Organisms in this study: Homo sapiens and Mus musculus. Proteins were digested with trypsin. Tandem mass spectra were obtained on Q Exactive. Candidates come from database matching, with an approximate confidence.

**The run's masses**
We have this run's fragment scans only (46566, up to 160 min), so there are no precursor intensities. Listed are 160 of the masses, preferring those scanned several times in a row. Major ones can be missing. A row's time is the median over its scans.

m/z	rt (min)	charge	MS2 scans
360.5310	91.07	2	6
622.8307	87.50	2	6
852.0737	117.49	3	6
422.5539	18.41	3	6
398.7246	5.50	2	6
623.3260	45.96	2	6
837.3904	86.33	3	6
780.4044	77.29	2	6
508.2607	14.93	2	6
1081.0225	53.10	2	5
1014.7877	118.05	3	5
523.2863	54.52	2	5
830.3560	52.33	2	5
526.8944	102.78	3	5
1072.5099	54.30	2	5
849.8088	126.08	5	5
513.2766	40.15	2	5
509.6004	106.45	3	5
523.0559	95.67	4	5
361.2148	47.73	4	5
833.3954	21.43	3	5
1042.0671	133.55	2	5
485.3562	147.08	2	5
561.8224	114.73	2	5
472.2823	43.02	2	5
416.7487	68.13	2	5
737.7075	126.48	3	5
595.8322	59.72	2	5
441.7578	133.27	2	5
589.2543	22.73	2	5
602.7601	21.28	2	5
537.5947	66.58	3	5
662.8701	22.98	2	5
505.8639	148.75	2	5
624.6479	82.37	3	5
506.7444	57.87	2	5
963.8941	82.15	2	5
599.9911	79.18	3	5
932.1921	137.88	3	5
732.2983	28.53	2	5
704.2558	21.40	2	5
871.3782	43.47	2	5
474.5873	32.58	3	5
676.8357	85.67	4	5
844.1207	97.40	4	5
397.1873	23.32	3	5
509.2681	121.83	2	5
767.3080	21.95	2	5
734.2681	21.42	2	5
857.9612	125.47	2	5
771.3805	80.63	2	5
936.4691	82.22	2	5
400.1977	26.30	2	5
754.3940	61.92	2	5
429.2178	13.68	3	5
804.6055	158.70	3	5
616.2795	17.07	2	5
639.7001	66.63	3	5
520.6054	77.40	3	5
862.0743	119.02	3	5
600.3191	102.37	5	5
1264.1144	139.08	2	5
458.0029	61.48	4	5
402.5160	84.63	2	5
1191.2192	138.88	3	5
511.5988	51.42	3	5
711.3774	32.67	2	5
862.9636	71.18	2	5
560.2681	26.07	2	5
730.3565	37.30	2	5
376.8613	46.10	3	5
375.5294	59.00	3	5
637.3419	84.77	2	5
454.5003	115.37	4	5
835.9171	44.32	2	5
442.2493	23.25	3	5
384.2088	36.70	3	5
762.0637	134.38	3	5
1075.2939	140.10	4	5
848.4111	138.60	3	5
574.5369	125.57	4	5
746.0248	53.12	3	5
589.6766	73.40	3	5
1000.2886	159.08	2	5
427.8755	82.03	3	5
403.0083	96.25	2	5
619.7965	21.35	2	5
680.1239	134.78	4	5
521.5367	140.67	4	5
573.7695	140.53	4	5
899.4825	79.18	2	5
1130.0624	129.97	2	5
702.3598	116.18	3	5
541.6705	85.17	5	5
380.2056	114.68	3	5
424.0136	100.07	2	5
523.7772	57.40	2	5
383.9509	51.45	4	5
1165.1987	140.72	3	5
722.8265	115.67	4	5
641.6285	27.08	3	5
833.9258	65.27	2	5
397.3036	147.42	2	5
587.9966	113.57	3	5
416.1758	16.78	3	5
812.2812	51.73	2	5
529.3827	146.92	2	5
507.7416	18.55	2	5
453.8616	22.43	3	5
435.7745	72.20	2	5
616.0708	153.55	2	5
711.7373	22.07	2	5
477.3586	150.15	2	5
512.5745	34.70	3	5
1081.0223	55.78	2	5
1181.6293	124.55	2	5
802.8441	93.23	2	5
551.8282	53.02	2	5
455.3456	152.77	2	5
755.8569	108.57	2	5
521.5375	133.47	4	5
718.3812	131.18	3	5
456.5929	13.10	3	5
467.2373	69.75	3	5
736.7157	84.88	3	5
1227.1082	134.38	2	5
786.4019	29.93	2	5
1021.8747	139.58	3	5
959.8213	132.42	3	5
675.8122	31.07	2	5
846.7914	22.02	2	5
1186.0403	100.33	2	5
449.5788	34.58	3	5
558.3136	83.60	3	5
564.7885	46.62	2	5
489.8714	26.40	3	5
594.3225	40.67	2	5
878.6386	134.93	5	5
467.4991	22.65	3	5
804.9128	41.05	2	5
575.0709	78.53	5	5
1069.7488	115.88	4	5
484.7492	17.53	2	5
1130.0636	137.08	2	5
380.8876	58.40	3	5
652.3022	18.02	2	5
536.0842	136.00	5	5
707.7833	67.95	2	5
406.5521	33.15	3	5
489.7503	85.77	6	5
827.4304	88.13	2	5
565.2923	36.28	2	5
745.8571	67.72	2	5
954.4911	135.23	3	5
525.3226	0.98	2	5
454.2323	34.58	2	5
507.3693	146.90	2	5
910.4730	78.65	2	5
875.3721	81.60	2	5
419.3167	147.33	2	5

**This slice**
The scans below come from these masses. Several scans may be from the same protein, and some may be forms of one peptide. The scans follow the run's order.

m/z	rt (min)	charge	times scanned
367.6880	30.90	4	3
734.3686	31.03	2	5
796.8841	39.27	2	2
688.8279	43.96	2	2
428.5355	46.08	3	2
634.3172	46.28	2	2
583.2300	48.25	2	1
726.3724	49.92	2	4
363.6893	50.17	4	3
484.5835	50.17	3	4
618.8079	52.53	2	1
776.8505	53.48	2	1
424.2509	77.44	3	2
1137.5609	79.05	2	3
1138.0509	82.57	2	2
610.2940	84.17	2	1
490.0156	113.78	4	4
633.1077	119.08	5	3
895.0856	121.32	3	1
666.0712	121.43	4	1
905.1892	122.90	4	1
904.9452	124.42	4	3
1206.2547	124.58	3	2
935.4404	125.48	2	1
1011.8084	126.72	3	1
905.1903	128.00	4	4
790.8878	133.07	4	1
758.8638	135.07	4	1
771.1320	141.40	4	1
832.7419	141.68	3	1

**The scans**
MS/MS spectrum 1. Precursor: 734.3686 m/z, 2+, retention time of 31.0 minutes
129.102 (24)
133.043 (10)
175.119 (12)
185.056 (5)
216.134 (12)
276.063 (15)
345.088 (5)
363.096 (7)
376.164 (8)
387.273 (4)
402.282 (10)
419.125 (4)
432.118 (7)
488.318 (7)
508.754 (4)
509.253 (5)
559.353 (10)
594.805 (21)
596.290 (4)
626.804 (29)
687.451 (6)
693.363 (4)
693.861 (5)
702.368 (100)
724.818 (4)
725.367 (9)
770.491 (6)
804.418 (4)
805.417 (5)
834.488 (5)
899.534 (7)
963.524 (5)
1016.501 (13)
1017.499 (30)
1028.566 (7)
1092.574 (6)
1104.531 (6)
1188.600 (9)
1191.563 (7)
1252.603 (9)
Fragment matches:
imm. C(cam): 133.043
y1: 175.119
b2: 216.134
b3: 376.164
y3: 387.273
int C[+57.0215]EE: 419.125
y4: 488.318
y5: 559.353
y10-CH4SO^2+: 594.805
y10^2+: 626.804
y6: 687.451
parent-CH4SO^2+: 702.368
parent-H2O^2+: 725.367
y7-CH4SO: 770.491
y7: 834.488
y8-CH4SO: 899.534
y8: 963.524
y9-CH4SO: 1028.566
y9: 1092.574
y10-CH4SO: 1188.600
y10: 1252.603
Likeliest peptide: SKC[+57.0215]EEM[+15.9949]KATVIR - very strong, 99%
Source protein: Keratin, type II cuticular Hb6 (KRT86, O43790, Homo sapiens) (or a close relative), a common contaminant
Likely interfering peptide: C[+57.0215]DSSPDSAEDVRK (2+), giving b2 276.063, b3 363.096, y3 402.282, y7 804.418, y9 1016.501

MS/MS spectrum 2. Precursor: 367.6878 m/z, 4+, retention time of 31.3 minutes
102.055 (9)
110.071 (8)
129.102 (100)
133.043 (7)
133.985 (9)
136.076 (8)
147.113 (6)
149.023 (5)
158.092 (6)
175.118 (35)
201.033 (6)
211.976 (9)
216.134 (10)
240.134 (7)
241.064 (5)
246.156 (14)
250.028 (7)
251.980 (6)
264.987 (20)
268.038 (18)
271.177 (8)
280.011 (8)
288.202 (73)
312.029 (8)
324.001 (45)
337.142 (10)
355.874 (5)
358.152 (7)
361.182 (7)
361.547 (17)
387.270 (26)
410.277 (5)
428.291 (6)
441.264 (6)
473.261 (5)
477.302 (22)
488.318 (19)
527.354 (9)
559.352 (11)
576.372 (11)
The same neutral mass as scan 1, in a different charge state and at about the same time. Recurring here: scan 1's b2, y1, y3, y4 and y5.
Fragment matches:
imm. E: 102.055
imm. C(cam): 133.043
y1-NH3: 158.092
y1: 175.118
b2: 216.134
y2-NH3: 271.177
y2: 288.202
b3-H2O: 358.152
y3: 387.270
y8-H2O^2+: 473.261
y4: 488.318
y5: 559.352
Likeliest peptide: SKC[+57.0215]EEM[+15.9949]KATVIR - very strong, 99%
Source protein: Keratin, type II cuticular Hb6 (KRT86, O43790, Homo sapiens) (or a close relative), a common contaminant

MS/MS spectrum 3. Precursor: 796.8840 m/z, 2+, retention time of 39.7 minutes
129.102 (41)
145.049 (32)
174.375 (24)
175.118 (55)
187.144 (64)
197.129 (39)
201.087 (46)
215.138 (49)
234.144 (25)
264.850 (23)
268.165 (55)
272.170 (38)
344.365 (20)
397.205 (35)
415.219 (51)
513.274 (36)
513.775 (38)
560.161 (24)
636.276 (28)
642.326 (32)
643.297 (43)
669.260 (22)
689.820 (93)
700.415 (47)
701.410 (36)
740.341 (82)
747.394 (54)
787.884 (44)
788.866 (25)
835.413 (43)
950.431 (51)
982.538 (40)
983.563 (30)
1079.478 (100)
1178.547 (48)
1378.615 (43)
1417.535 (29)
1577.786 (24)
Fragment matches:
y1-H2O: 129.102
a2: 187.144
b2-H2O: 197.129
int AE: 201.087
b2: 215.138
y2: 234.144
b3-H2O: 268.165
b4-H2O: 397.205
b4: 415.219
y5: 636.276
y12^2+: 689.820
y13^2+: 740.341
parent-H2O^2+: 787.884
y7: 835.413
y8: 950.431
y9: 1079.478
y10: 1178.547
y12: 1378.615
Likeliest peptide: LTAEVEN[+0.9840]AKC[+57.0215]QNSK - very strong, 99%
Source protein: Keratin, type II cuticular Hb6 (KRT86, O43790, Homo sapiens) (or a close relative), a common contaminant

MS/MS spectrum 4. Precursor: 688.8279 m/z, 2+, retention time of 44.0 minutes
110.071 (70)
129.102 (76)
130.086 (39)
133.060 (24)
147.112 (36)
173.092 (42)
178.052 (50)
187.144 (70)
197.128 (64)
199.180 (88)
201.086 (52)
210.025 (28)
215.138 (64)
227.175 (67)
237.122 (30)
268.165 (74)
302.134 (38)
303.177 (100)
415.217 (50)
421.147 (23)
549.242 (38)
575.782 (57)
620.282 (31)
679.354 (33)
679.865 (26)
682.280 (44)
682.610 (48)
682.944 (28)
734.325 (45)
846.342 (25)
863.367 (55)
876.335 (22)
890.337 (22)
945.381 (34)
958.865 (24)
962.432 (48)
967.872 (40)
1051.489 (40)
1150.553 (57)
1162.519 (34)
Relative to scan 3, this peptide measures about 216.11 Da lighter. Recurring here: that scan's b2 and b4. Shifted by that mass: scan 3's y8 to 734.325 (y6 here), y9 to 863.367 (y7 here), y10 to 962.432 (y8 here), y12 to 1162.519 (y10 here).
Fragment matches:
y1: 133.060
a2: 187.144
b2-H2O: 197.128
b2: 215.138
b3-H2O: 268.165
int TAE: 302.134
b4: 415.217
y3: 421.147
y4: 549.242
y5: 620.282
y6: 734.325
y7-NH3: 846.342
y7: 863.367
y8: 962.432
y10: 1162.519
Likeliest peptide: LTAEVENAKC[+57.0215]QN - very strong, 99%
Source protein: Keratin, type II cuticular Hb6 (KRT86, O43790, Homo sapiens) (or a close relative), a common contaminant

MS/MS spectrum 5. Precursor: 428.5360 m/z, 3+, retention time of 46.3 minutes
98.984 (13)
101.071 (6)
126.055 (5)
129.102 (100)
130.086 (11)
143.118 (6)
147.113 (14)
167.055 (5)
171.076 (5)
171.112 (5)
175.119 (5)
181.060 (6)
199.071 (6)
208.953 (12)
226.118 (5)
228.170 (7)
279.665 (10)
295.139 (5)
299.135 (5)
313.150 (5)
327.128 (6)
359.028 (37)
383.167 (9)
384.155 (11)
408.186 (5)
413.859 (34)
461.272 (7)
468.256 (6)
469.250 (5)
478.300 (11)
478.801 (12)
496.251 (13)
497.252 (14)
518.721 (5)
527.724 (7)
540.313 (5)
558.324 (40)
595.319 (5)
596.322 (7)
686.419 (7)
Fragment matches:
y1-H2O: 129.102
y1-NH3: 130.086
y1: 147.113
y4: 461.272
y8-H2O^2+: 518.721
y8^2+: 527.724
Likeliest peptide: KTC[+57.0215]IC[+57.0215]C[+57.0215]GEKK - very weak, 35%; else TKEEINELNR with a calcium ion in place of two protons (+37.947 Da) (unlocalised) - very weak, 20%
More than one sequence is compatible with the scan.

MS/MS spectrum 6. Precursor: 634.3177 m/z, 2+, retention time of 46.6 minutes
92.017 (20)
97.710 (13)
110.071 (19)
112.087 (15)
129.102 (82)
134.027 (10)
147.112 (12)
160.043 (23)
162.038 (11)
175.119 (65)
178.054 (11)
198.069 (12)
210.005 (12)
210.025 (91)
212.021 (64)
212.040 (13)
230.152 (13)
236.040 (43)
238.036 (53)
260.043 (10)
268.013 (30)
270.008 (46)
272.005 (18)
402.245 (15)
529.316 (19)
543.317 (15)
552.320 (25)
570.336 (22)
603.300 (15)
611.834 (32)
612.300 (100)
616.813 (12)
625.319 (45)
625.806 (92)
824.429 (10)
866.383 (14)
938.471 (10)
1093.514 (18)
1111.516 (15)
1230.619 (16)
Fragment matches: nothing assigned
Likeliest peptide: not identified

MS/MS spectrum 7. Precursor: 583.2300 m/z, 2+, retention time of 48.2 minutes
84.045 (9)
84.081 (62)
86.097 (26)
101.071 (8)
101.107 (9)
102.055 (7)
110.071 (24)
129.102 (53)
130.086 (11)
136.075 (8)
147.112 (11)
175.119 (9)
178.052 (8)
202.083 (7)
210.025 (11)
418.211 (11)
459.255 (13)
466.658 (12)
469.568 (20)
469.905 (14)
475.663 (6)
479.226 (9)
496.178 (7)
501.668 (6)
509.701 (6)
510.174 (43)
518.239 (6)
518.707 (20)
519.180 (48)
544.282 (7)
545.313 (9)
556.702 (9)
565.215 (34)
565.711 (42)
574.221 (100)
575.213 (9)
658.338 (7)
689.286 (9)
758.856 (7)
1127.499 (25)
Fragment matches:
imm. E-H2O: 84.045
imm. K-NH3: 84.081
imm. Q: 101.071
imm. K: 101.107
a1: 102.055
y1-H2O: 129.102
y1-NH3: 130.086
imm. Y: 136.075
y1: 147.112
y4: 479.226
y8-H2O^2+: 509.701
y8^2+: 518.707
parent-H2O^2+: 574.221
Likeliest peptide: EYQEVMNSK with a calcium ion in place of two protons (+37.947 Da); the site is not settled - weak, 40%
Source protein: Keratin, type II cuticular Hb6 (KRT86, O43790, Homo sapiens) (or a close relative), a common contaminant, if the peptide is right

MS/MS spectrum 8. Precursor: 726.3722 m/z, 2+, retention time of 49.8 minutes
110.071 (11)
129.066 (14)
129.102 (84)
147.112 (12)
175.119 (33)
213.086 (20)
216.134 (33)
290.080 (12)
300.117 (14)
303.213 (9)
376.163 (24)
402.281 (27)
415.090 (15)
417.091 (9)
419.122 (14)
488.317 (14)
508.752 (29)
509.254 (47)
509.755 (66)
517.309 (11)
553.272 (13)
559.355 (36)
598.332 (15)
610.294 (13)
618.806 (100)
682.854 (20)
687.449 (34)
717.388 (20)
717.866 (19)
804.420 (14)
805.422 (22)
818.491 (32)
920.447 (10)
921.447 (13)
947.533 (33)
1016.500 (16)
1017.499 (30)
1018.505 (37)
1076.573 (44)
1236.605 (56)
Relative to scan 2, the neutral mass is about 15.99 Da lighter. Shared peaks include that scan's b2, y1, y4 and y5.
Fragment matches:
y1: 175.119
b2: 216.134
int C[+57.0215]E: 290.080
b3: 376.163
int C[+57.0215]EE: 419.122
y4: 488.317
y5: 559.355
y10-NH3^2+: 610.294
y10^2+: 618.806
y11^2+: 682.854
y6: 687.449
y7: 818.491
y8: 947.533
y9: 1076.573
y10: 1236.605
Likeliest peptide: SKC[+57.0215]EEMKATVIR - very strong, 99%
Source protein: Keratin, type II cuticular Hb6 (KRT86, O43790, Homo sapiens) (or a close relative), a common contaminant

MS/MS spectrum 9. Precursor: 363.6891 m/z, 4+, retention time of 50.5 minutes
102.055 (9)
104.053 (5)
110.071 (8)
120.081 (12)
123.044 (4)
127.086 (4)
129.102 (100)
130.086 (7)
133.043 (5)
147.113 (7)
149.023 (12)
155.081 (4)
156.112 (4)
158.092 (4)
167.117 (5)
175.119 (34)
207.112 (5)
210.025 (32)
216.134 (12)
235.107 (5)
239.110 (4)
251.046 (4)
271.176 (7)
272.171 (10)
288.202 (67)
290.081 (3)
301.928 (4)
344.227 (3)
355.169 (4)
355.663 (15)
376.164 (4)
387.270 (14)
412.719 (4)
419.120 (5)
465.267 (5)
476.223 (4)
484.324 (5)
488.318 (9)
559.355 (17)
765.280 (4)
The same neutral mass as scan 8, at another charge. Shared peaks include scan 8's b2, b3, y1, y4 and y5.
Fragment matches:
imm. E: 102.055
imm. M: 104.053
imm. C(cam): 133.043
y1-NH3: 158.092
y1: 175.119
b2: 216.134
y2-NH3: 271.176
y2: 288.202
y6^2+: 344.227
b3: 376.164
y3: 387.270
int C[+57.0215]EE: 419.120
y8-H2O^2+: 465.267
y4: 488.318
y5: 559.355
Likeliest peptide: SKC[+57.0215]EEMKATVIR - very strong, 99%
Source protein: Keratin, type II cuticular Hb6 (KRT86, O43790, Homo sapiens) (or a close relative), a common contaminant

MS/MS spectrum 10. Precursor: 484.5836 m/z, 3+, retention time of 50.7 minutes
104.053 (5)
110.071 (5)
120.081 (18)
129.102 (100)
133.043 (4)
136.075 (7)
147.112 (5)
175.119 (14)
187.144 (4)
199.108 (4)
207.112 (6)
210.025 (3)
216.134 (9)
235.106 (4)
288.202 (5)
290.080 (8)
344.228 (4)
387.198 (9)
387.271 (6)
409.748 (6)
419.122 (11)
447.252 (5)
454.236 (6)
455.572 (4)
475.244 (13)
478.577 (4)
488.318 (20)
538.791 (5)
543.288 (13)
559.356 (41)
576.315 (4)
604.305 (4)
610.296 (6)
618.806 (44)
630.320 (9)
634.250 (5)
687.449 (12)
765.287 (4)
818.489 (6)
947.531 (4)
Same neutral mass as scan 8, at another charge. The peaks in common include scan 8's b2, y1, y4, y5, y6, y7, y8 and y10^2+.
Fragment matches:
imm. M: 104.053
imm. C(cam): 133.043
y1: 175.119
b2-NH3: 199.108
b2: 216.134
y2: 288.202
int C[+57.0215]E: 290.080
y6^2+: 344.228
y3: 387.271
y7^2+: 409.748
int C[+57.0215]EE: 419.122
y11^3+: 455.572
parent-H2O^3+: 478.577
y4: 488.318
y9^2+: 538.791
y5: 559.356
y10-NH3^2+: 610.296
y10^2+: 618.806
b5: 634.250
y6: 687.449
b6: 765.287
y7: 818.489
y8: 947.531
Likeliest peptide: SKC[+57.0215]EEMKATVIR - very strong, 99%
Source protein: Keratin, type II cuticular Hb6 (KRT86, O43790, Homo sapiens) (or a close relative), a common contaminant

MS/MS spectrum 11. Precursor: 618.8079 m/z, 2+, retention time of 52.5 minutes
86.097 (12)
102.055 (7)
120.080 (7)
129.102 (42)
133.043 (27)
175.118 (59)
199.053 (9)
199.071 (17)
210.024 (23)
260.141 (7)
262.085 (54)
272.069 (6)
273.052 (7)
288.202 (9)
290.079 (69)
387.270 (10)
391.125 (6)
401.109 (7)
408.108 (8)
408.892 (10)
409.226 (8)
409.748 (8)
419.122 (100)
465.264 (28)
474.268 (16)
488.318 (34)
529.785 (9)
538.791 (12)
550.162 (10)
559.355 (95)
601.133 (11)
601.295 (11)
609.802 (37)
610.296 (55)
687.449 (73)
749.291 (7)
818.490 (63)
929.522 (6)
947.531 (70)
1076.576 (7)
Relative to scan 9, this peptide measures about 215.13 Da lighter. Recurring here: that scan's y1, y2, y3, y4 and y5.
Fragment matches:
imm. L/I: 86.097
imm. E: 102.055
a1: 133.043
y1: 175.118
int MK: 260.141
a2: 262.085
b2-H2O: 272.069
y2: 288.202
b2: 290.079
y3: 387.270
a3: 391.125
b3-H2O: 401.109
y7^2+: 409.748
b3: 419.122
y8-H2O^2+: 465.264
y8^2+: 474.268
y4: 488.318
y9-H2O^2+: 529.785
y9^2+: 538.791
b4: 550.162
y5: 559.355
parent-H2O^2+: 609.802
parent-NH3^2+: 610.296
y6: 687.449
b6: 749.291
y7: 818.490
y8-H2O: 929.522
y8: 947.531
y9: 1076.576
Likeliest peptide: C[+57.0215]EEMKATVIR - very strong, 99%
Source protein: Keratin, type II cuticular Hb6 (KRT86, O43790, Homo sapiens) (or a close relative), a common contaminant

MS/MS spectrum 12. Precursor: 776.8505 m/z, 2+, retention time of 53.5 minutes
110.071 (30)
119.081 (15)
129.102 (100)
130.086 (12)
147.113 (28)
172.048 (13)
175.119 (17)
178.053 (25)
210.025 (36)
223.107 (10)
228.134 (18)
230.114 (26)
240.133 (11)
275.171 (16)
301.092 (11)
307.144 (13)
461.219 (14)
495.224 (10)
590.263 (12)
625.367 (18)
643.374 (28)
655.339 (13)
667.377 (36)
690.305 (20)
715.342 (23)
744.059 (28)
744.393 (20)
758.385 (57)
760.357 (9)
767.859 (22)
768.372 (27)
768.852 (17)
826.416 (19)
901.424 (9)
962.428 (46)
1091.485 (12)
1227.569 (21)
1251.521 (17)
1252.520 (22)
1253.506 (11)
Fragment matches:
y1-H2O: 129.102
y1-NH3: 130.086
y1: 147.113
y2: 307.144
b4: 461.219
y4: 495.224
b5: 590.263
y11^2+: 690.305
y8: 962.428
y9: 1091.485
y10: 1251.521
y10 M+1: 1252.520
Likeliest peptide: ATKC[+57.0215]EPSPWTSC[+57.0215]K as its M+1 isotope - very strong, 99%
Source protein: Keratin, type I cytoskeletal 39 (KRT39, Q6A163, Homo sapiens) (or a close relative), a common contaminant

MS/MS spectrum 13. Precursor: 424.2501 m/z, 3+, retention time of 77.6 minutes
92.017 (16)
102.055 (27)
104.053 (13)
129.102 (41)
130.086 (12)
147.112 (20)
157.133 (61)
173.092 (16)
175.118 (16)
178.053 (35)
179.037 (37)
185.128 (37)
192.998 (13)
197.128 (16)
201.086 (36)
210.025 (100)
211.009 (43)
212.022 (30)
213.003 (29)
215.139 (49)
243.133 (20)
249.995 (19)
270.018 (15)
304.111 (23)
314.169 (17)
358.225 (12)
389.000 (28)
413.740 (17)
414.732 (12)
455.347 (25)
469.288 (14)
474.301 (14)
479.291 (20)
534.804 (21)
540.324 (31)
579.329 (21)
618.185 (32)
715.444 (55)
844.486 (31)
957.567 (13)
Fragment matches:
imm. E: 102.055
y1-H2O: 129.102
y1-NH3: 130.086
y1: 147.112
a2: 157.133
b2: 185.128
b3: 314.169
y7^2+: 358.225
y8-H2O^2+: 413.740
y4: 474.301
y9^2+: 479.291
y10-H2O^2+: 534.804
y11^2+: 579.329
y7: 715.444
y8: 844.486
y9: 957.567
Likeliest peptide: LAELEGALQKAK - very strong, 99%
Source protein: Keratin, type II cuticular Hb6 (KRT86, O43790, Homo sapiens) (or a close relative), a common contaminant

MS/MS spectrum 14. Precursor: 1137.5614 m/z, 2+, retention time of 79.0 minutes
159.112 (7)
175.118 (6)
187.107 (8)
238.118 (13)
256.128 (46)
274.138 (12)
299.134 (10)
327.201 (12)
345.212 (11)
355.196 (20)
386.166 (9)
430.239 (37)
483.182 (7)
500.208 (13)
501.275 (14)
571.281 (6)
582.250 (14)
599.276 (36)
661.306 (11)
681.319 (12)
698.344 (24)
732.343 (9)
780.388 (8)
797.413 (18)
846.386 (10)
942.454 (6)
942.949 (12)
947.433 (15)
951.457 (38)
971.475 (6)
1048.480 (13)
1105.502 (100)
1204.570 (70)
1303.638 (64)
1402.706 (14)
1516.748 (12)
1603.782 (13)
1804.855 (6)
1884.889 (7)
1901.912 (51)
Fragment matches:
a2: 159.112
y1: 175.118
b2: 187.107
b3-H2O: 256.128
b3: 274.138
int PSN: 299.134
b4-H2O: 355.196
int PSNS: 386.166
y4: 430.239
int PSNSN: 500.208
y5: 501.275
int PSNSNV: 599.276
y6: 661.306
y7: 732.343
y8: 846.386
y19-H2O^2+: 942.454
y19-NH3^2+: 942.949
y9: 947.433
y19^2+: 951.457
b10: 971.475
y10: 1048.480
y11: 1105.502
y12: 1204.570
y13: 1303.638
y14: 1402.706
y15: 1516.748
y16: 1603.782
y18: 1804.855
y19-NH3: 1884.889
y19: 1901.912
Likeliest peptide: VSSVPSNSNVVVGTTNAC[+57.0215]APSAR - very strong, 99%
Source protein: Keratin, type II cuticular Hb6 (KRT86, O43790, Homo sapiens) (or a close relative), a common contaminant

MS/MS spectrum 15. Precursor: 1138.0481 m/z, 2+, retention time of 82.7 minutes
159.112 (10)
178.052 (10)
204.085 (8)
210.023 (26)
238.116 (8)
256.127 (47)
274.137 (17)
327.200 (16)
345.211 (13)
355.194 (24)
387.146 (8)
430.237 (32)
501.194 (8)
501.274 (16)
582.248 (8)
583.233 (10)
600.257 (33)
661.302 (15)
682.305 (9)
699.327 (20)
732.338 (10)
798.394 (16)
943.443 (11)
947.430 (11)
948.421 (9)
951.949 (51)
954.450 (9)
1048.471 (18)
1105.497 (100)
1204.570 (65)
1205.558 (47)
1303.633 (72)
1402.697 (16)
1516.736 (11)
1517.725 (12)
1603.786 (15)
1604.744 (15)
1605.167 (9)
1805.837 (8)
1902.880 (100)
Relative to scan 14, the neutral mass is about 0.97 Da heavier. The peaks in common include scan 14's y6, y7, y9, y10, y11, y12, y13 and y14. Shifted by that mass, divided by the ion's charge: that scan's y15 to 1517.725, y16 to 1604.744, y18 to 1805.837, y19 to 1902.880, y19^2+ to 951.949.
Fragment matches:
a2: 159.112
b3-H2O: 256.127
b3: 274.137
b4-H2O: 355.194
y4: 430.237
y5: 501.274
int PSNSN[+0.9840]V: 600.257
y6: 661.302
y7: 732.338
y19-NH3^2+: 943.443
y9: 947.430
y19^2+: 951.949
b10-H2O: 954.450
y10: 1048.471
y11: 1105.497
y12: 1204.570
y13: 1303.633
y14: 1402.697
y15: 1517.725
y16: 1604.744
y18: 1805.837
y19: 1902.880
Likeliest peptide: VSSVPSNSN[+0.9840]VVVGTTNAC[+57.0215]APSAR - moderate, 80%; else VSSVPSN[+0.9840]SNVVVGTTNAC[+57.0215]APSAR - very weak, 20%
The fragments leave the site open.
Source protein: Keratin, type II cuticular Hb6 (KRT86, O43790, Homo sapiens) (or a close relative), a common contaminant

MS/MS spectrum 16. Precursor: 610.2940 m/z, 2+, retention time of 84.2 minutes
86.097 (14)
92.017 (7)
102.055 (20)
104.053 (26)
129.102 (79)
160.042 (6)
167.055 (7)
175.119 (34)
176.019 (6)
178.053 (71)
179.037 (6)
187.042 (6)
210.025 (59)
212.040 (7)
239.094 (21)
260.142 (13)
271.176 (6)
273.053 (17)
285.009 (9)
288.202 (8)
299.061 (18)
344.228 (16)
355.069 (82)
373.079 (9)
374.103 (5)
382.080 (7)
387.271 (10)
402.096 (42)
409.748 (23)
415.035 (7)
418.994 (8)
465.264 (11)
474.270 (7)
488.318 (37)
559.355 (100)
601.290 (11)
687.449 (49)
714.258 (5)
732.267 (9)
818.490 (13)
Against scan 11, this peptide measures about 17.03 Da lighter. Recurring here: scan 11's y2, y3, y4, y5, y6, y7, y7^2+ and y8^2+. Moved by the same mass: scan 11's b2 to 273.053, b3 to 402.096, b6 to 732.267.
Fragment matches:
imm. L/I: 86.097
imm. E: 102.055
imm. M: 104.053
y1: 175.119
int MK: 260.142
y2-NH3: 271.176
b2: 273.053
y2: 288.202
y6^2+: 344.228
a3: 374.103
y3: 387.271
b3: 402.096
y7^2+: 409.748
y8-H2O^2+: 465.264
y8^2+: 474.270
y4: 488.318
y5: 559.355
parent-H2O^2+: 601.290
y6: 687.449
b6-H2O: 714.258
b6: 732.267
y7: 818.490
Likeliest peptide: C[+39.9949]EEMKATVIR - moderate, 75%
Source protein: Keratin, type II cuticular Hb6 (KRT86, O43790, Homo sapiens) (or a close relative), a common contaminant, if the peptide is right

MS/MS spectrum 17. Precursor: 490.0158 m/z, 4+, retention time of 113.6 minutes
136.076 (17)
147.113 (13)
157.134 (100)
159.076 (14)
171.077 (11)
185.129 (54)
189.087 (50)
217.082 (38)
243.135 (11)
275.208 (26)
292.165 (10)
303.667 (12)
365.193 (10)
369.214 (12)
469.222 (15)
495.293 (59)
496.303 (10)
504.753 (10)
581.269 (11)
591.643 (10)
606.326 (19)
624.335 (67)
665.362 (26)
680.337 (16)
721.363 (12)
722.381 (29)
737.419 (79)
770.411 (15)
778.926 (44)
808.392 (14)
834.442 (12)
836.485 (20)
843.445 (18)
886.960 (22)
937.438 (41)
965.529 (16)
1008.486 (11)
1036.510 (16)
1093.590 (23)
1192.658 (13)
Fragment matches:
imm. Y: 136.076
y1: 147.113
a2: 157.134
int AS: 159.076
b2: 185.129
int SE-CO: 189.087
int SE: 217.082
int EL: 243.135
y2: 275.208
int YK: 292.165
y5-H2O^2+: 303.667
int LNH: 365.193
y6^2+: 369.214
y4: 495.293
y15^3+: 591.643
y5-H2O: 606.326
y5: 624.335
y11^2+: 665.362
y12^2+: 722.381
y6: 737.419
y13-NH3^2+: 770.411
y13^2+: 778.926
y14-H2O^2+: 834.442
y7: 836.485
y14^2+: 843.445
y15^2+: 886.960
y8: 965.529
y9: 1093.590
y10: 1192.658
Likeliest peptide: LASELNHVQEVLEGYKK - very strong, 99%
Source protein: Keratin, type II cuticular Hb6 (KRT86, O43790, Homo sapiens) (or a close relative), a common contaminant

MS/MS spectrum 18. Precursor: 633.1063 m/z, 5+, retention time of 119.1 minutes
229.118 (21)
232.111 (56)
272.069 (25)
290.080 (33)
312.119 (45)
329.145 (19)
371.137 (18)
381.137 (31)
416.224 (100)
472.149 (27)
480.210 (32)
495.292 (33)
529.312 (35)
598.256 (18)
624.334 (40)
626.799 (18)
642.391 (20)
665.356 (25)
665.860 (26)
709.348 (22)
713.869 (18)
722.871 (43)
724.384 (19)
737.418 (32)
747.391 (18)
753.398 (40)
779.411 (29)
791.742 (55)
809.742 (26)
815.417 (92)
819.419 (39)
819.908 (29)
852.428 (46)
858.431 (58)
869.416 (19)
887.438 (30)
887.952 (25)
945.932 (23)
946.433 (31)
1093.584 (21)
Compared with scan 17, this peptide measures about 1204.46 Da heavier. Recurring here: scan 17's y4, y5, y6, y9 and y11^2+.
Fragment matches:
int VE: 229.118
int EC[+57.0215]-H2O: 272.069
int EC[+57.0215]: 290.080
b3-H2O: 312.119
b4-H2O: 472.149
y4: 495.292
y5: 624.334
y11^2+: 665.356
y11^2+ M+1: 665.860
y12-H2O^2+: 713.869
y12^2+: 722.871
y19^3+: 724.384
y6: 737.418
y20^3+: 753.398
y13^2+: 779.411
y21^3+: 791.742
y22^3+: 815.417
y23^3+: 858.431
y9: 1093.584
Likeliest peptide: EAEC[+57.0215]VEADSGRLASELN[+0.9840]HVQEVLEGYKK - strong, 85%
Source protein: Keratin, type II cuticular Hb6 (KRT86, O43790, Homo sapiens) (or a close relative), a common contaminant

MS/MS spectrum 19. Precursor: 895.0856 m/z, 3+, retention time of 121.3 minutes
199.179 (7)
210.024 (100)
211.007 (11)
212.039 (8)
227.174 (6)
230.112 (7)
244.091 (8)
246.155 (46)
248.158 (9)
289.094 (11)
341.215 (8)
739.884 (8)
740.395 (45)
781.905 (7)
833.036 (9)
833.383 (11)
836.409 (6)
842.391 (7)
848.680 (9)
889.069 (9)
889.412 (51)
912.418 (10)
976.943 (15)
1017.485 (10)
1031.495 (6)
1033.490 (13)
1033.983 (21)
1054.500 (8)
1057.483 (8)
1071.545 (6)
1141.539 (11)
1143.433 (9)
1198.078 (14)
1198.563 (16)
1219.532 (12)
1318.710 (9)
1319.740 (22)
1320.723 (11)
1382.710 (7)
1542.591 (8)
Fragment matches:
y2: 246.155
b2: 289.094
b7-H2O: 842.391
parent-H2O^3+: 889.069
parent-NH3^3+: 889.412
y18^2+: 912.418
y19^2+: 976.943
y10: 1017.485
y20^2+: 1033.490
y23^2+: 1198.078
b23^2+: 1219.532
Likeliest peptide: C[+57.0215]QNSKLEAAVAQSEQQGEAALSDAR plus a sodium ion in place of a proton (+21.982 Da), site not determined - weak, 40%
Source protein: Keratin, type II cuticular Hb6 (KRT86, O43790, Homo sapiens) (or a close relative), a common contaminant, if the peptide is right

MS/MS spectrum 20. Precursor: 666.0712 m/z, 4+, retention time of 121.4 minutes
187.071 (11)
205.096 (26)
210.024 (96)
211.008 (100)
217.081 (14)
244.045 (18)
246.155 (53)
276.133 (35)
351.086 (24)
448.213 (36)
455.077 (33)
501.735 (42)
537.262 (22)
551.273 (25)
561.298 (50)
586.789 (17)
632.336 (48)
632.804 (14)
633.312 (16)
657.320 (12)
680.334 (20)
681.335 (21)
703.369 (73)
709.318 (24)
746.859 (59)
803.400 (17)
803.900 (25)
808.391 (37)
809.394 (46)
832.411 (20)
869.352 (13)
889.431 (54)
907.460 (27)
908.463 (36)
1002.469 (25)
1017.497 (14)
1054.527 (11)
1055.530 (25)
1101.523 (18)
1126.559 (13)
Fragment matches:
y2: 246.155
y4: 448.213
b9^2+: 501.735
b10^2+: 551.273
y5: 561.298
b11^2+: 586.789
y6: 632.336
y7: 703.369
y8: 832.411
y9: 889.431
b9: 1002.469
y10: 1017.497
b10: 1101.523
Likeliest peptide: C[+57.0215]QNSKLEAAVAQSEQQGEAALSDAR - strong, 90%
Source protein: Keratin, type II cuticular Hb6 (KRT86, O43790, Homo sapiens) (or a close relative), a common contaminant
Likely interfering peptide: GFAFVQYVNER (2+), giving b2 205.096, b3 276.133, y5 680.334, y6 808.391, y7 907.460, y8 1054.527

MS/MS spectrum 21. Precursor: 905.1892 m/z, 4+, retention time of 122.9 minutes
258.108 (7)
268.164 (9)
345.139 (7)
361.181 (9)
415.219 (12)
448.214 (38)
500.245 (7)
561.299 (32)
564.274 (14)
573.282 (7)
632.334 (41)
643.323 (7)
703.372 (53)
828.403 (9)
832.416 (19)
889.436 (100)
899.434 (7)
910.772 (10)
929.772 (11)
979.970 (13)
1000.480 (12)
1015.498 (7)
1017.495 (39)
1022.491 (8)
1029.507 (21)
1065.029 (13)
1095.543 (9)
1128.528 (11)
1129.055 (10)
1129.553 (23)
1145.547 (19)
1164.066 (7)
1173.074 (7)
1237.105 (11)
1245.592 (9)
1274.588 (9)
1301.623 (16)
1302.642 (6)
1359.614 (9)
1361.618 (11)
Compared with scan 20, the neutral mass is about 956.47 Da heavier. The peaks in common include scan 20's y4, y5, y6, y7, y8, y9 and y10. Moved by the same mass, divided by the ion's charge: scan 20's b9^2+ to 979.970 (b18^2+ here), b10^2+ to 1029.507 (b19^2+ here), b11^2+ to 1065.029 (b20^2+ here).
Fragment matches:
int EQ: 258.108
b3-H2O: 268.164
int QSE: 345.139
y3: 361.181
b4: 415.219
y4: 448.214
y10-H2O^2+: 500.245
y5: 561.299
y11-H2O^2+: 564.274
y11^2+: 573.282
y6: 632.334
b6: 643.323
y7: 703.372
b8: 828.403
y8: 832.416
y9: 889.436
b18^2+: 979.970
y10-NH3: 1000.480
y10: 1017.495
y20^2+: 1022.491
b19^2+: 1029.507
b20^2+: 1065.029
y11-NH3: 1128.528
b21^2+: 1129.055
b21^2+ M+1: 1129.553
y11: 1145.547
b22-NH3^2+: 1164.066
b23^2+: 1237.105
y12: 1274.588
b12: 1359.614
y13: 1361.618
Likeliest peptide: LTAEVENAKC[+57.0215]QN[+0.9840]SKLEAAVAQSEQQGEAALSDAR - weak, 55%; else LTAEVENAKC[+57.0215]Q[+0.9840]NSKLEAAVAQSEQQGEAALSDAR - very weak, 20%; else LTAEVEN[+0.9840]AKC[+57.0215]QNSKLEAAVAQSEQQGEAALSDAR - very weak, 20%
The fragments leave the site open.
Source protein: Keratin, type II cuticular Hb6 (KRT86, O43790, Homo sapiens) (or a close relative), a common contaminant

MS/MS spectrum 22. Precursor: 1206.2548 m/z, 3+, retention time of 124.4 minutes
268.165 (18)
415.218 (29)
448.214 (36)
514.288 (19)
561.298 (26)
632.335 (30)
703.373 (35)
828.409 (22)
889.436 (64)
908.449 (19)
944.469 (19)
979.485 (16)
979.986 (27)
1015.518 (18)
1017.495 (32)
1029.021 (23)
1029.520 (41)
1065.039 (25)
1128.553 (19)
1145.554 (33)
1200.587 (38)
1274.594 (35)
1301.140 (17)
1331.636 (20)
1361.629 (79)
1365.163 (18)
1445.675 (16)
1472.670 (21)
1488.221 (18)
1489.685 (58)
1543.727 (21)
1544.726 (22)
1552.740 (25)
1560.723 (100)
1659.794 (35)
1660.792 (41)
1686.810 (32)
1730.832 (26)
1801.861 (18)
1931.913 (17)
Compared with scan 20, this peptide measures about 955.49 Da heavier. The peaks in common include that scan's y4, y5, y6, y7, y9 and y10. Moved by the same mass, divided by the ion's charge: that scan's b9^2+ to 979.485 (b18^2+ here), b10^2+ to 1029.021 (b19^2+ here).
Fragment matches:
b3-H2O: 268.165
b4: 415.218
y4: 448.214
b5: 514.288
y5: 561.298
y6: 632.335
y7: 703.373
b8: 828.409
y9: 889.436
b16^2+: 908.449
b18^2+: 979.485
b18^2+ M+1: 979.986
y10: 1017.495
b19^2+: 1029.021
b19^2+ M+1: 1029.520
y11: 1145.554
parent-NH3^3+: 1200.587
y12: 1274.594
y13: 1361.629
b13: 1445.675
y14-NH3: 1472.670
y14: 1489.685
y15: 1560.723
y16: 1659.794
y16 M+1: 1660.792
y17: 1730.832
y18: 1801.861
Likeliest peptide: LTAEVENAKC[+57.0215]QNSKLEAAVAQSEQQGEAALSDAR - very strong, 99%
Source protein: Keratin, type II cuticular Hb6 (KRT86, O43790, Homo sapiens) (or a close relative), a common contaminant

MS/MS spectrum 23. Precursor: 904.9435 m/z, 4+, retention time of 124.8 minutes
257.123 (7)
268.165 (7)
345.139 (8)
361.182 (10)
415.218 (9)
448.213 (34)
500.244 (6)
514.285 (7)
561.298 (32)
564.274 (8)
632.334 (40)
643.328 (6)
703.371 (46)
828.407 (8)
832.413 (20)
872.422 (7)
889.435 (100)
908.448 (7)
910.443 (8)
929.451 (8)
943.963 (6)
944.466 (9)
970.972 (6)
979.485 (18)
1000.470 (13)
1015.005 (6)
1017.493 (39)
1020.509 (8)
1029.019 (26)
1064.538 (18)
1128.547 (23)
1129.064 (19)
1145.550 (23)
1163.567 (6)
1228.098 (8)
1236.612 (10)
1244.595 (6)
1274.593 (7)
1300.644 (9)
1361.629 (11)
The same neutral mass as scan 22, in a different charge state and at about the same time. Shared peaks include that scan's y5, y6, y7, y9, y10, y11, y12 and y13.
Fragment matches:
int QQ: 257.123
b3-H2O: 268.165
int QSE: 345.139
y3: 361.182
b4: 415.218
y4: 448.213
y10-H2O^2+: 500.244
b5: 514.285
y5: 561.298
y11-H2O^2+: 564.274
y6: 632.334
b6: 643.328
y7: 703.371
b8: 828.407
y8: 832.413
y9: 889.435
b16^2+: 908.448
b17^2+: 943.963
b17^2+ M+1: 944.466
b18-NH3^2+: 970.972
b18^2+: 979.485
y10-NH3: 1000.470
y10: 1017.493
b19-NH3^2+: 1020.509
b19^2+: 1029.019
b20^2+: 1064.538
y11: 1145.550
b22-NH3^2+: 1163.567
b23-NH3^2+: 1228.098
b23^2+: 1236.612
b11: 1244.595
y12: 1274.593
y13: 1361.629
Likeliest peptide: LTAEVENAKC[+57.0215]QNSKLEAAVAQSEQQGEAALSDAR - very strong, 99%
Source protein: Keratin, type II cuticular Hb6 (KRT86, O43790, Homo sapiens) (or a close relative), a common contaminant

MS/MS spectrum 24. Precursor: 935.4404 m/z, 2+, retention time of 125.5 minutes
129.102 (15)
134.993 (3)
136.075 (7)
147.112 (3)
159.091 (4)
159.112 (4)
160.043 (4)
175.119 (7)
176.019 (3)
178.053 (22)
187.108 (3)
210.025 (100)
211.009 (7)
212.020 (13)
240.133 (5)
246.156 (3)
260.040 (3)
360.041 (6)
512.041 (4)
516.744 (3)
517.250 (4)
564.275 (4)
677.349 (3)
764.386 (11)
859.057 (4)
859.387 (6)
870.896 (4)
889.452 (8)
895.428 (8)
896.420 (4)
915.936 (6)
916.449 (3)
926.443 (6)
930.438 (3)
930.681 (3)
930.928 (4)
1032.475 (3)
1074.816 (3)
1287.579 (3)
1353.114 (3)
Fragment matches: nothing assigned
Likeliest peptide: unknown

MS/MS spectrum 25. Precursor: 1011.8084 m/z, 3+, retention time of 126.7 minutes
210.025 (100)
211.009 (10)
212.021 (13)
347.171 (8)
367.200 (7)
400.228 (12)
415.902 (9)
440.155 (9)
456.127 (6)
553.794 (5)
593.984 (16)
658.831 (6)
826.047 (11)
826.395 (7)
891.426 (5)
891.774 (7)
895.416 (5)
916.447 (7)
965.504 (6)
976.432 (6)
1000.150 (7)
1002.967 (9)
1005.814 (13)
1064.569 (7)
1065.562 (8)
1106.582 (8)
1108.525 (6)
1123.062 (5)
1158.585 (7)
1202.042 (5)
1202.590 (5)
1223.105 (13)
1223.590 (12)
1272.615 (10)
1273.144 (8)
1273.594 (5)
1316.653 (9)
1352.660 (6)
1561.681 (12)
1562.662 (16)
Compared with scan 18, this peptide measures about 128.09 Da lighter. Shifted by that mass, divided by the ion's charge: that scan's y4 to 367.200 (y3 here), y9 to 965.504 (y8 here), y12^2+ to 658.831 (y11^2+ here).
Fragment matches:
y3: 367.200
y11^2+: 658.831
y8: 965.504
b18-H2O^2+: 976.432
parent-H2O^3+: 1005.814
y9: 1064.569
y19^2+: 1065.562
y20^2+: 1123.062
y21^2+: 1158.585
y22^2+: 1223.105
y11: 1316.653
y24^2+: 1352.660
Likeliest peptide: EAEC[+57.0215]VEADSGRLASELN[+0.9840]HVQEVLEGYK - strong, 85%
Source protein: Keratin, type II cuticular Hb6 (KRT86, O43790, Homo sapiens) (or a close relative), a common contaminant

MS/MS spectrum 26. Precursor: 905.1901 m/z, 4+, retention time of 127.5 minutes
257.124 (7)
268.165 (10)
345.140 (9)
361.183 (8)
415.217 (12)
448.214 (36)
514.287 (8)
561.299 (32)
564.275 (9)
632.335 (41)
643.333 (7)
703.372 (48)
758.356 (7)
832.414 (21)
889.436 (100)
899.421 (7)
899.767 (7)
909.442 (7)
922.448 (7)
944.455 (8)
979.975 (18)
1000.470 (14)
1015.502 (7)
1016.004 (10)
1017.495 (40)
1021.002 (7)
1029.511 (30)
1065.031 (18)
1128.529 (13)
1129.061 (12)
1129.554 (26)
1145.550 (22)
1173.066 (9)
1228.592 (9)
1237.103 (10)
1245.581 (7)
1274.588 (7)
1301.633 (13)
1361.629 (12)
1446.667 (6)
Against scan 23, the neutral mass is about 0.99 Da heavier. Shared peaks include that scan's y6, y7, y8, y9, y10, y11, y12 and y13. Moved by the same mass, divided by the ion's charge: that scan's b11 to 1245.581, b17^2+ to 944.455, b18^2+ to 979.975, b19^2+ to 1029.511, b20^2+ to 1065.031.
Fragment matches:
int QQ: 257.124
b3-H2O: 268.165
int QSE: 345.140
y3: 361.183
b4: 415.217
y4: 448.214
b5: 514.287
y5: 561.299
y11-H2O^2+: 564.275
y6: 632.335
b6: 643.333
y7: 703.372
b7: 758.356
y8: 832.414
y9: 889.436
b17^2+: 944.455
b18^2+: 979.975
y10-NH3: 1000.470
y10: 1017.495
b19-NH3^2+: 1021.002
b19^2+: 1029.511
b20^2+: 1065.031
y11-NH3: 1128.529
b21^2+: 1129.061
b21^2+ M+1: 1129.554
y11: 1145.550
b23-NH3^2+: 1228.592
b23^2+: 1237.103
b11: 1245.581
y12: 1274.588
y13: 1361.629
Likeliest peptide: LTAEVEN[+0.9840]AKC[+57.0215]QNSKLEAAVAQSEQQGEAALSDAR - strong, 90%
Source protein: Keratin, type II cuticular Hb6 (KRT86, O43790, Homo sapiens) (or a close relative), a common contaminant

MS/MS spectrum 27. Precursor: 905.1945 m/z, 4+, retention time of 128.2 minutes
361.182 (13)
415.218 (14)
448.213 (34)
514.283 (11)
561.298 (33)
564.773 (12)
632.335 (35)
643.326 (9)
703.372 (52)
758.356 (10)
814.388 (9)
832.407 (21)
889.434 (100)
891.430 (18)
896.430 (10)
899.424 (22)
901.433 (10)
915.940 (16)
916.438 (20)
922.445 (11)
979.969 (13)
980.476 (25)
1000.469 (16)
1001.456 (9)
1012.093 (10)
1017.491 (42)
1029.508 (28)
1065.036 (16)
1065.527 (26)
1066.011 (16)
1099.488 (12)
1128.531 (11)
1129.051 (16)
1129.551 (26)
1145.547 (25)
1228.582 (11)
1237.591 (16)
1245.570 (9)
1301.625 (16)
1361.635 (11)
Same precursor as scan 26. Recurring here: that scan's y5, y6, y7, y8, y9, y10, y11 and y13.
Fragment matches:
y3: 361.182
b4: 415.218
y4: 448.213
b5: 514.283
y5: 561.298
y11-NH3^2+: 564.773
y6: 632.335
b6: 643.326
y7: 703.372
b7: 758.356
y8: 832.407
y9: 889.434
y18^2+: 901.433
b18^2+: 979.969
b18^2+ M+1: 980.476
y10-NH3: 1000.469
y10: 1017.491
b19^2+: 1029.508
b20^2+: 1065.036
b10-H2O: 1099.488
y11-NH3: 1128.531
b21^2+: 1129.051
b21^2+ M+1: 1129.551
y11: 1145.547
b23-NH3^2+: 1228.582
b11: 1245.570
y13: 1361.635
Likeliest peptide: LTAEVEN[+0.9840]AKC[+57.0215]QNSKLEAAVAQSEQQGEAALSDAR - strong, 90%
Source protein: Keratin, type II cuticular Hb6 (KRT86, O43790, Homo sapiens) (or a close relative), a common contaminant

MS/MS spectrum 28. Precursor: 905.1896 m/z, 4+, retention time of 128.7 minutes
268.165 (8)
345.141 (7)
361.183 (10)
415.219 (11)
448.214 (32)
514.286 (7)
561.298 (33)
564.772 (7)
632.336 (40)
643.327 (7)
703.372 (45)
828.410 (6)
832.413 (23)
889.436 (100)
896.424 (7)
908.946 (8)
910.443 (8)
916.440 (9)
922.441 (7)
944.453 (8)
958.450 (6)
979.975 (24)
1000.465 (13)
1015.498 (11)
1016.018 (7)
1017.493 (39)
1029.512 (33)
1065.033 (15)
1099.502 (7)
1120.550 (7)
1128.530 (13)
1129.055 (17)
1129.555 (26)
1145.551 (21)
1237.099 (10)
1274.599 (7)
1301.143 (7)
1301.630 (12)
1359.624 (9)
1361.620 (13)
The same precursor as scan 26. A modification may sit on another residue here, which would move the fragments between the two sites. The peaks in common include that scan's y6, y7, y8, y9, y10, y11, y12 and y13.
Fragment matches:
b3-H2O: 268.165
int QSE: 345.141
y3: 361.183
b4: 415.219
y4: 448.214
b5: 514.286
y5: 561.298
y11-NH3^2+: 564.772
y6: 632.336
b6: 643.327
y7: 703.372
b8: 828.410
y8: 832.413
y9: 889.436
b16^2+: 908.946
b25^3+: 910.443
b17^2+: 944.453
b18^2+: 979.975
y10-NH3: 1000.465
y10: 1017.493
b19^2+: 1029.512
b20^2+: 1065.033
b10-NH3: 1099.502
b21-NH3^2+: 1120.550
y11-NH3: 1128.530
b21^2+: 1129.055
b21^2+ M+1: 1129.555
y11: 1145.551
b23^2+: 1237.099
y12: 1274.599
b24^2+: 1301.143
b12: 1359.624
y13: 1361.620
Likeliest peptide: LTAEVENAKC[+57.0215]QN[+0.9840]SKLEAAVAQSEQQGEAALSDAR - moderate, 75%; else LTAEVENAKC[+57.0215]Q[+0.9840]NSKLEAAVAQSEQQGEAALSDAR - very weak, 15%; else LTAEVEN[+0.9840]AKC[+57.0215]QNSKLEAAVAQSEQQGEAALSDAR - very weak, 10%
The fragments leave the site open.
Source protein: Keratin, type II cuticular Hb6 (KRT86, O43790, Homo sapiens) (or a close relative), a common contaminant

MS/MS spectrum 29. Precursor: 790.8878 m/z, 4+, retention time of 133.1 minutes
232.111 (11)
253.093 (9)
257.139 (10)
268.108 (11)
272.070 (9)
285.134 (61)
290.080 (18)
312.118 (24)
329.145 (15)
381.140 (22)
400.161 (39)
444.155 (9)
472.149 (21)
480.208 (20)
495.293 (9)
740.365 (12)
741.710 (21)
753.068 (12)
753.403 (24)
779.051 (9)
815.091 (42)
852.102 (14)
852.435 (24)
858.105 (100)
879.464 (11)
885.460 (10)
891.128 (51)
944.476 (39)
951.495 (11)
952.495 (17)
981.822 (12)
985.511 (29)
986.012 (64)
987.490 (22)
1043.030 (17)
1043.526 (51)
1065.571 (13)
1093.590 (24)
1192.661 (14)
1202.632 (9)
Against scan 18, the neutral mass is about 0.97 Da lighter. Shared peaks include scan 18's y4 and y9. Shifted by that mass, divided by the ion's charge: scan 18's y20^3+ to 753.068, y22^3+ to 815.091, y23^3+ to 858.105.
Fragment matches:
b3-H2O: 312.118
b4-H2O: 472.149
y4: 495.293
y20^3+: 753.068
y20^3+ M+1: 753.403
y22^3+: 815.091
y23^3+: 858.105
y24^3+: 891.128
y25^3+: 944.476
y26^3+: 987.490
y9: 1093.590
y10: 1192.661
Likeliest peptide: EAEC[+57.0215]VEADSGRLASELNHVQEVLEGYKK - strong, 90%
Source protein: Keratin, type II cuticular Hb6 (KRT86, O43790, Homo sapiens) (or a close relative), a common contaminant

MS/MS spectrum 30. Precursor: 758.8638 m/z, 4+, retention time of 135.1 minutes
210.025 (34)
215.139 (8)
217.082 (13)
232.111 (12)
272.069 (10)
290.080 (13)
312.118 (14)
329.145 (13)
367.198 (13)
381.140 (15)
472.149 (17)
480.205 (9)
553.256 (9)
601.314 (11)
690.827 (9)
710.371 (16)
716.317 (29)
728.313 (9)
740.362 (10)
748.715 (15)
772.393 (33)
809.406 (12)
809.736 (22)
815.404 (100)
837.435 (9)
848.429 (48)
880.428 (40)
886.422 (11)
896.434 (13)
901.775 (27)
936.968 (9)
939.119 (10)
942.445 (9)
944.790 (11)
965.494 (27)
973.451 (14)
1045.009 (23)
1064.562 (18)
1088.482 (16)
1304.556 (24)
Against scan 25, the neutral mass is about 0.98 Da lighter. Recurring here: scan 25's y3, y8 and y9.
Fragment matches:
int SE: 217.082
int EC[+57.0215]-H2O: 272.069
int EC[+57.0215]: 290.080
b3-H2O: 312.118
y3: 367.198
b4-H2O: 472.149
y10^2+: 601.314
y19^3+: 710.371
y20^3+: 748.715
y21^3+: 772.393
y22^3+: 815.404
y7: 837.435
y23^3+: 848.429
y24^3+: 901.775
y25^3+: 944.790
y8: 965.494
y9: 1064.562
Likeliest peptide: EAEC[+57.0215]VEADSGRLASELNHVQEVLEGYK - strong, 90%
Source protein: Keratin, type II cuticular Hb6 (KRT86, O43790, Homo sapiens) (or a close relative), a common contaminant
Likely interfering peptide: LTSEDSAVYFC[+57.0215]AR (2+), giving b2 215.139, y4 553.256, y5 716.317, y7 886.422, y8 973.451, y9 1088.482, y11 1304.556

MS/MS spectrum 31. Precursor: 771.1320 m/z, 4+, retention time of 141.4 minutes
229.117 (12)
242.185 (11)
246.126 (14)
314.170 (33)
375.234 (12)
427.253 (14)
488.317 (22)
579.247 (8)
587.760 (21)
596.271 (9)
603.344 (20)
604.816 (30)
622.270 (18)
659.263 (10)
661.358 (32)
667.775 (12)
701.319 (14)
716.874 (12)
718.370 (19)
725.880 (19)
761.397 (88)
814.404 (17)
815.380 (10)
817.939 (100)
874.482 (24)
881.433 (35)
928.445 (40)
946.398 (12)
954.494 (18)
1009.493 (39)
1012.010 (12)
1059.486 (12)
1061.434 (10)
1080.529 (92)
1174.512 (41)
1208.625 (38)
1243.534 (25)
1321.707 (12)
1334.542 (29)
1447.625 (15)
Fragment matches:
b2: 229.117
int IK: 242.185
int IAE: 314.170
y3: 375.234
int IIAE: 427.253
y4: 488.317
b10-NH3^2+: 579.247
b10^2+: 587.760
y5: 603.344
y10^2+: 604.816
b11-NH3^2+: 659.263
y11^2+: 661.358
b11^2+: 667.775
b6: 701.319
y12-H2O^2+: 716.874
y6: 718.370
y12^2+: 725.880
y13^2+: 761.397
b7: 814.404
y14^2+: 817.939
y15^2+: 874.482
y7: 881.433
b8: 928.445
y16^2+: 954.494
y8: 1009.493
y17^2+: 1012.010
b9: 1059.486
y9: 1080.529
b10: 1174.512
y10: 1208.625
y11: 1321.707
b11: 1334.542
b12: 1447.625
Likeliest peptide: LDNSRDLNMDC[+57.0215]IIAEIKAQYDDIVTR - very strong, 99%
Source protein: Keratin, type II cuticular Hb6 (KRT86, O43790, Homo sapiens) (or a close relative), a common contaminant

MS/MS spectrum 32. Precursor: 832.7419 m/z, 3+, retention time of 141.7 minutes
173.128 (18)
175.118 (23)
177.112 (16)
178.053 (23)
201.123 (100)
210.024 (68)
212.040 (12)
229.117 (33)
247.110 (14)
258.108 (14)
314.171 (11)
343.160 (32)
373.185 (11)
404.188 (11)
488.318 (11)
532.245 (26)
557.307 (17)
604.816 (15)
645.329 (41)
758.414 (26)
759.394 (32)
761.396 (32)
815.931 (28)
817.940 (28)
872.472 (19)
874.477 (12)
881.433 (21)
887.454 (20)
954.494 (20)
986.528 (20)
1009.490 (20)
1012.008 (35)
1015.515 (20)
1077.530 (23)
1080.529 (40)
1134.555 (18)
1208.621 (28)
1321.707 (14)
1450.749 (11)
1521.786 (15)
Compared with scan 31, this peptide measures about 585.30 Da lighter. The peaks in common include scan 31's y10, y10^2+, y11, y13^2+, y14^2+, y15^2+, y16^2+ and y17^2+.
Fragment matches:
y1: 175.118
a2: 201.123
b2: 229.117
int IAE: 314.171
b3: 343.160
y4: 488.318
y10^2+: 604.816
y13^2+: 761.396
y14^2+: 817.940
y15^2+: 874.477
y7: 881.433
y16^2+: 954.494
y8: 1009.490
y17^2+: 1012.008
y18^2+: 1077.530
y9: 1080.529
y19^2+: 1134.555
y10: 1208.621
y11: 1321.707
y12: 1450.749
y13: 1521.786
Likeliest peptide: DLNMDC[+57.0215]IIAEIKAQYDDIVTR - very strong, 99%
Source protein: Keratin, type II cuticular Hb6 (KRT86, O43790, Homo sapiens) (or a close relative), a common contaminant

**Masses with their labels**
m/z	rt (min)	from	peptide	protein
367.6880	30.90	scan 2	SKC[+57.0215]EEM[+15.9949]KATVIR	KRT86 of Homo sapiens (or a close relative), a contaminant
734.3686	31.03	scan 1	SKC[+57.0215]EEM[+15.9949]KATVIR	KRT86 of Homo sapiens (or a close relative), a contaminant
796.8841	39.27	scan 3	LTAEVEN[+0.9840]AKC[+57.0215]QNSK	KRT86 of Homo sapiens (or a close relative), a contaminant
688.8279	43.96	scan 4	LTAEVENAKC[+57.0215]QN	KRT86 of Homo sapiens (or a close relative), a contaminant
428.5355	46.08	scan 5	KTC[+57.0215]IC[+57.0215]C[+57.0215]GEKK (only a guess)	-
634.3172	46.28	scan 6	no label	-
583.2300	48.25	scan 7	EYQEVMNSK plus a calcium ion in place of two protons (+37.947 Da), site not determined (only a guess)	KRT86 of Homo sapiens (or a close relative), a contaminant, if the peptide is right
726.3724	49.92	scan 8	SKC[+57.0215]EEMKATVIR	KRT86 of Homo sapiens (or a close relative), a contaminant
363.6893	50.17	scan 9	SKC[+57.0215]EEMKATVIR	KRT86 of Homo sapiens (or a close relative), a contaminant
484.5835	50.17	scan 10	SKC[+57.0215]EEMKATVIR	KRT86 of Homo sapiens (or a close relative), a contaminant
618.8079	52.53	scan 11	C[+57.0215]EEMKATVIR	KRT86 of Homo sapiens (or a close relative), a contaminant
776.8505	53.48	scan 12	ATKC[+57.0215]EPSPWTSC[+57.0215]K as its M+1 isotope	KRT39 of Homo sapiens (or a close relative), a contaminant
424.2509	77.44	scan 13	LAELEGALQKAK	KRT86 of Homo sapiens (or a close relative), a contaminant
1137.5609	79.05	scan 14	VSSVPSNSNVVVGTTNAC[+57.0215]APSAR	KRT86 of Homo sapiens (or a close relative), a contaminant
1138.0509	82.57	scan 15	VSSVPSNSN[+0.9840]VVVGTTNAC[+57.0215]APSAR (site uncertain)	KRT86 of Homo sapiens (or a close relative), a contaminant
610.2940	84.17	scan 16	C[+39.9949]EEMKATVIR (uncertain)	KRT86 of Homo sapiens (or a close relative), a contaminant, if the peptide is right
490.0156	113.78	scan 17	LASELNHVQEVLEGYKK	KRT86 of Homo sapiens (or a close relative), a contaminant
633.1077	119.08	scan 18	EAEC[+57.0215]VEADSGRLASELN[+0.9840]HVQEVLEGYKK	KRT86 of Homo sapiens (or a close relative), a contaminant
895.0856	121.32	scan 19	C[+57.0215]QNSKLEAAVAQSEQQGEAALSDAR, carrying a sodium ion in place of a proton (+21.982 Da) at an undetermined site (only a guess)	KRT86 of Homo sapiens (or a close relative), a contaminant, if the peptide is right
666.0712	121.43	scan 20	C[+57.0215]QNSKLEAAVAQSEQQGEAALSDAR	KRT86 of Homo sapiens (or a close relative), a contaminant
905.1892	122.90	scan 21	LTAEVENAKC[+57.0215]QN[+0.9840]SKLEAAVAQSEQQGEAALSDAR (site uncertain)	KRT86 of Homo sapiens (or a close relative), a contaminant
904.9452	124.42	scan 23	LTAEVENAKC[+57.0215]QNSKLEAAVAQSEQQGEAALSDAR	KRT86 of Homo sapiens (or a close relative), a contaminant
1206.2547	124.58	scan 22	LTAEVENAKC[+57.0215]QNSKLEAAVAQSEQQGEAALSDAR	KRT86 of Homo sapiens (or a close relative), a contaminant
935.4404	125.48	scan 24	no label	-
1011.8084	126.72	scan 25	EAEC[+57.0215]VEADSGRLASELN[+0.9840]HVQEVLEGYK	KRT86 of Homo sapiens (or a close relative), a contaminant
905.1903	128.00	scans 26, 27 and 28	LTAEVEN[+0.9840]AKC[+57.0215]QNSKLEAAVAQSEQQGEAALSDAR	KRT86 of Homo sapiens (or a close relative), a contaminant
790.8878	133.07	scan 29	EAEC[+57.0215]VEADSGRLASELNHVQEVLEGYKK	KRT86 of Homo sapiens (or a close relative), a contaminant
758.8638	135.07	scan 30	EAEC[+57.0215]VEADSGRLASELNHVQEVLEGYK	KRT86 of Homo sapiens (or a close relative), a contaminant
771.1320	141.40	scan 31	LDNSRDLNMDC[+57.0215]IIAEIKAQYDDIVTR	KRT86 of Homo sapiens (or a close relative), a contaminant
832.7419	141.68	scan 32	DLNMDC[+57.0215]IIAEIKAQYDDIVTR	KRT86 of Homo sapiens (or a close relative), a contaminant

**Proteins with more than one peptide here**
- Scans 1, 2, 3, 4, 8, 9, 10, 11, 13, 14, 15, 17, 18, 20, 21, 22, 23, 25, 26, 27, 28, 29, 30, 31 and 32: 13 peptides of Keratin, type II cuticular Hb6 (KRT86, O43790, Homo sapiens), a common contaminant. These scans cover residues 165-192, 263-288, 299-310, 332-365, 368-379 and 453-475 of its 486 residues. 12 of the peptides could also come from a close relative. Scans 7, 16 and 19 may belong here too.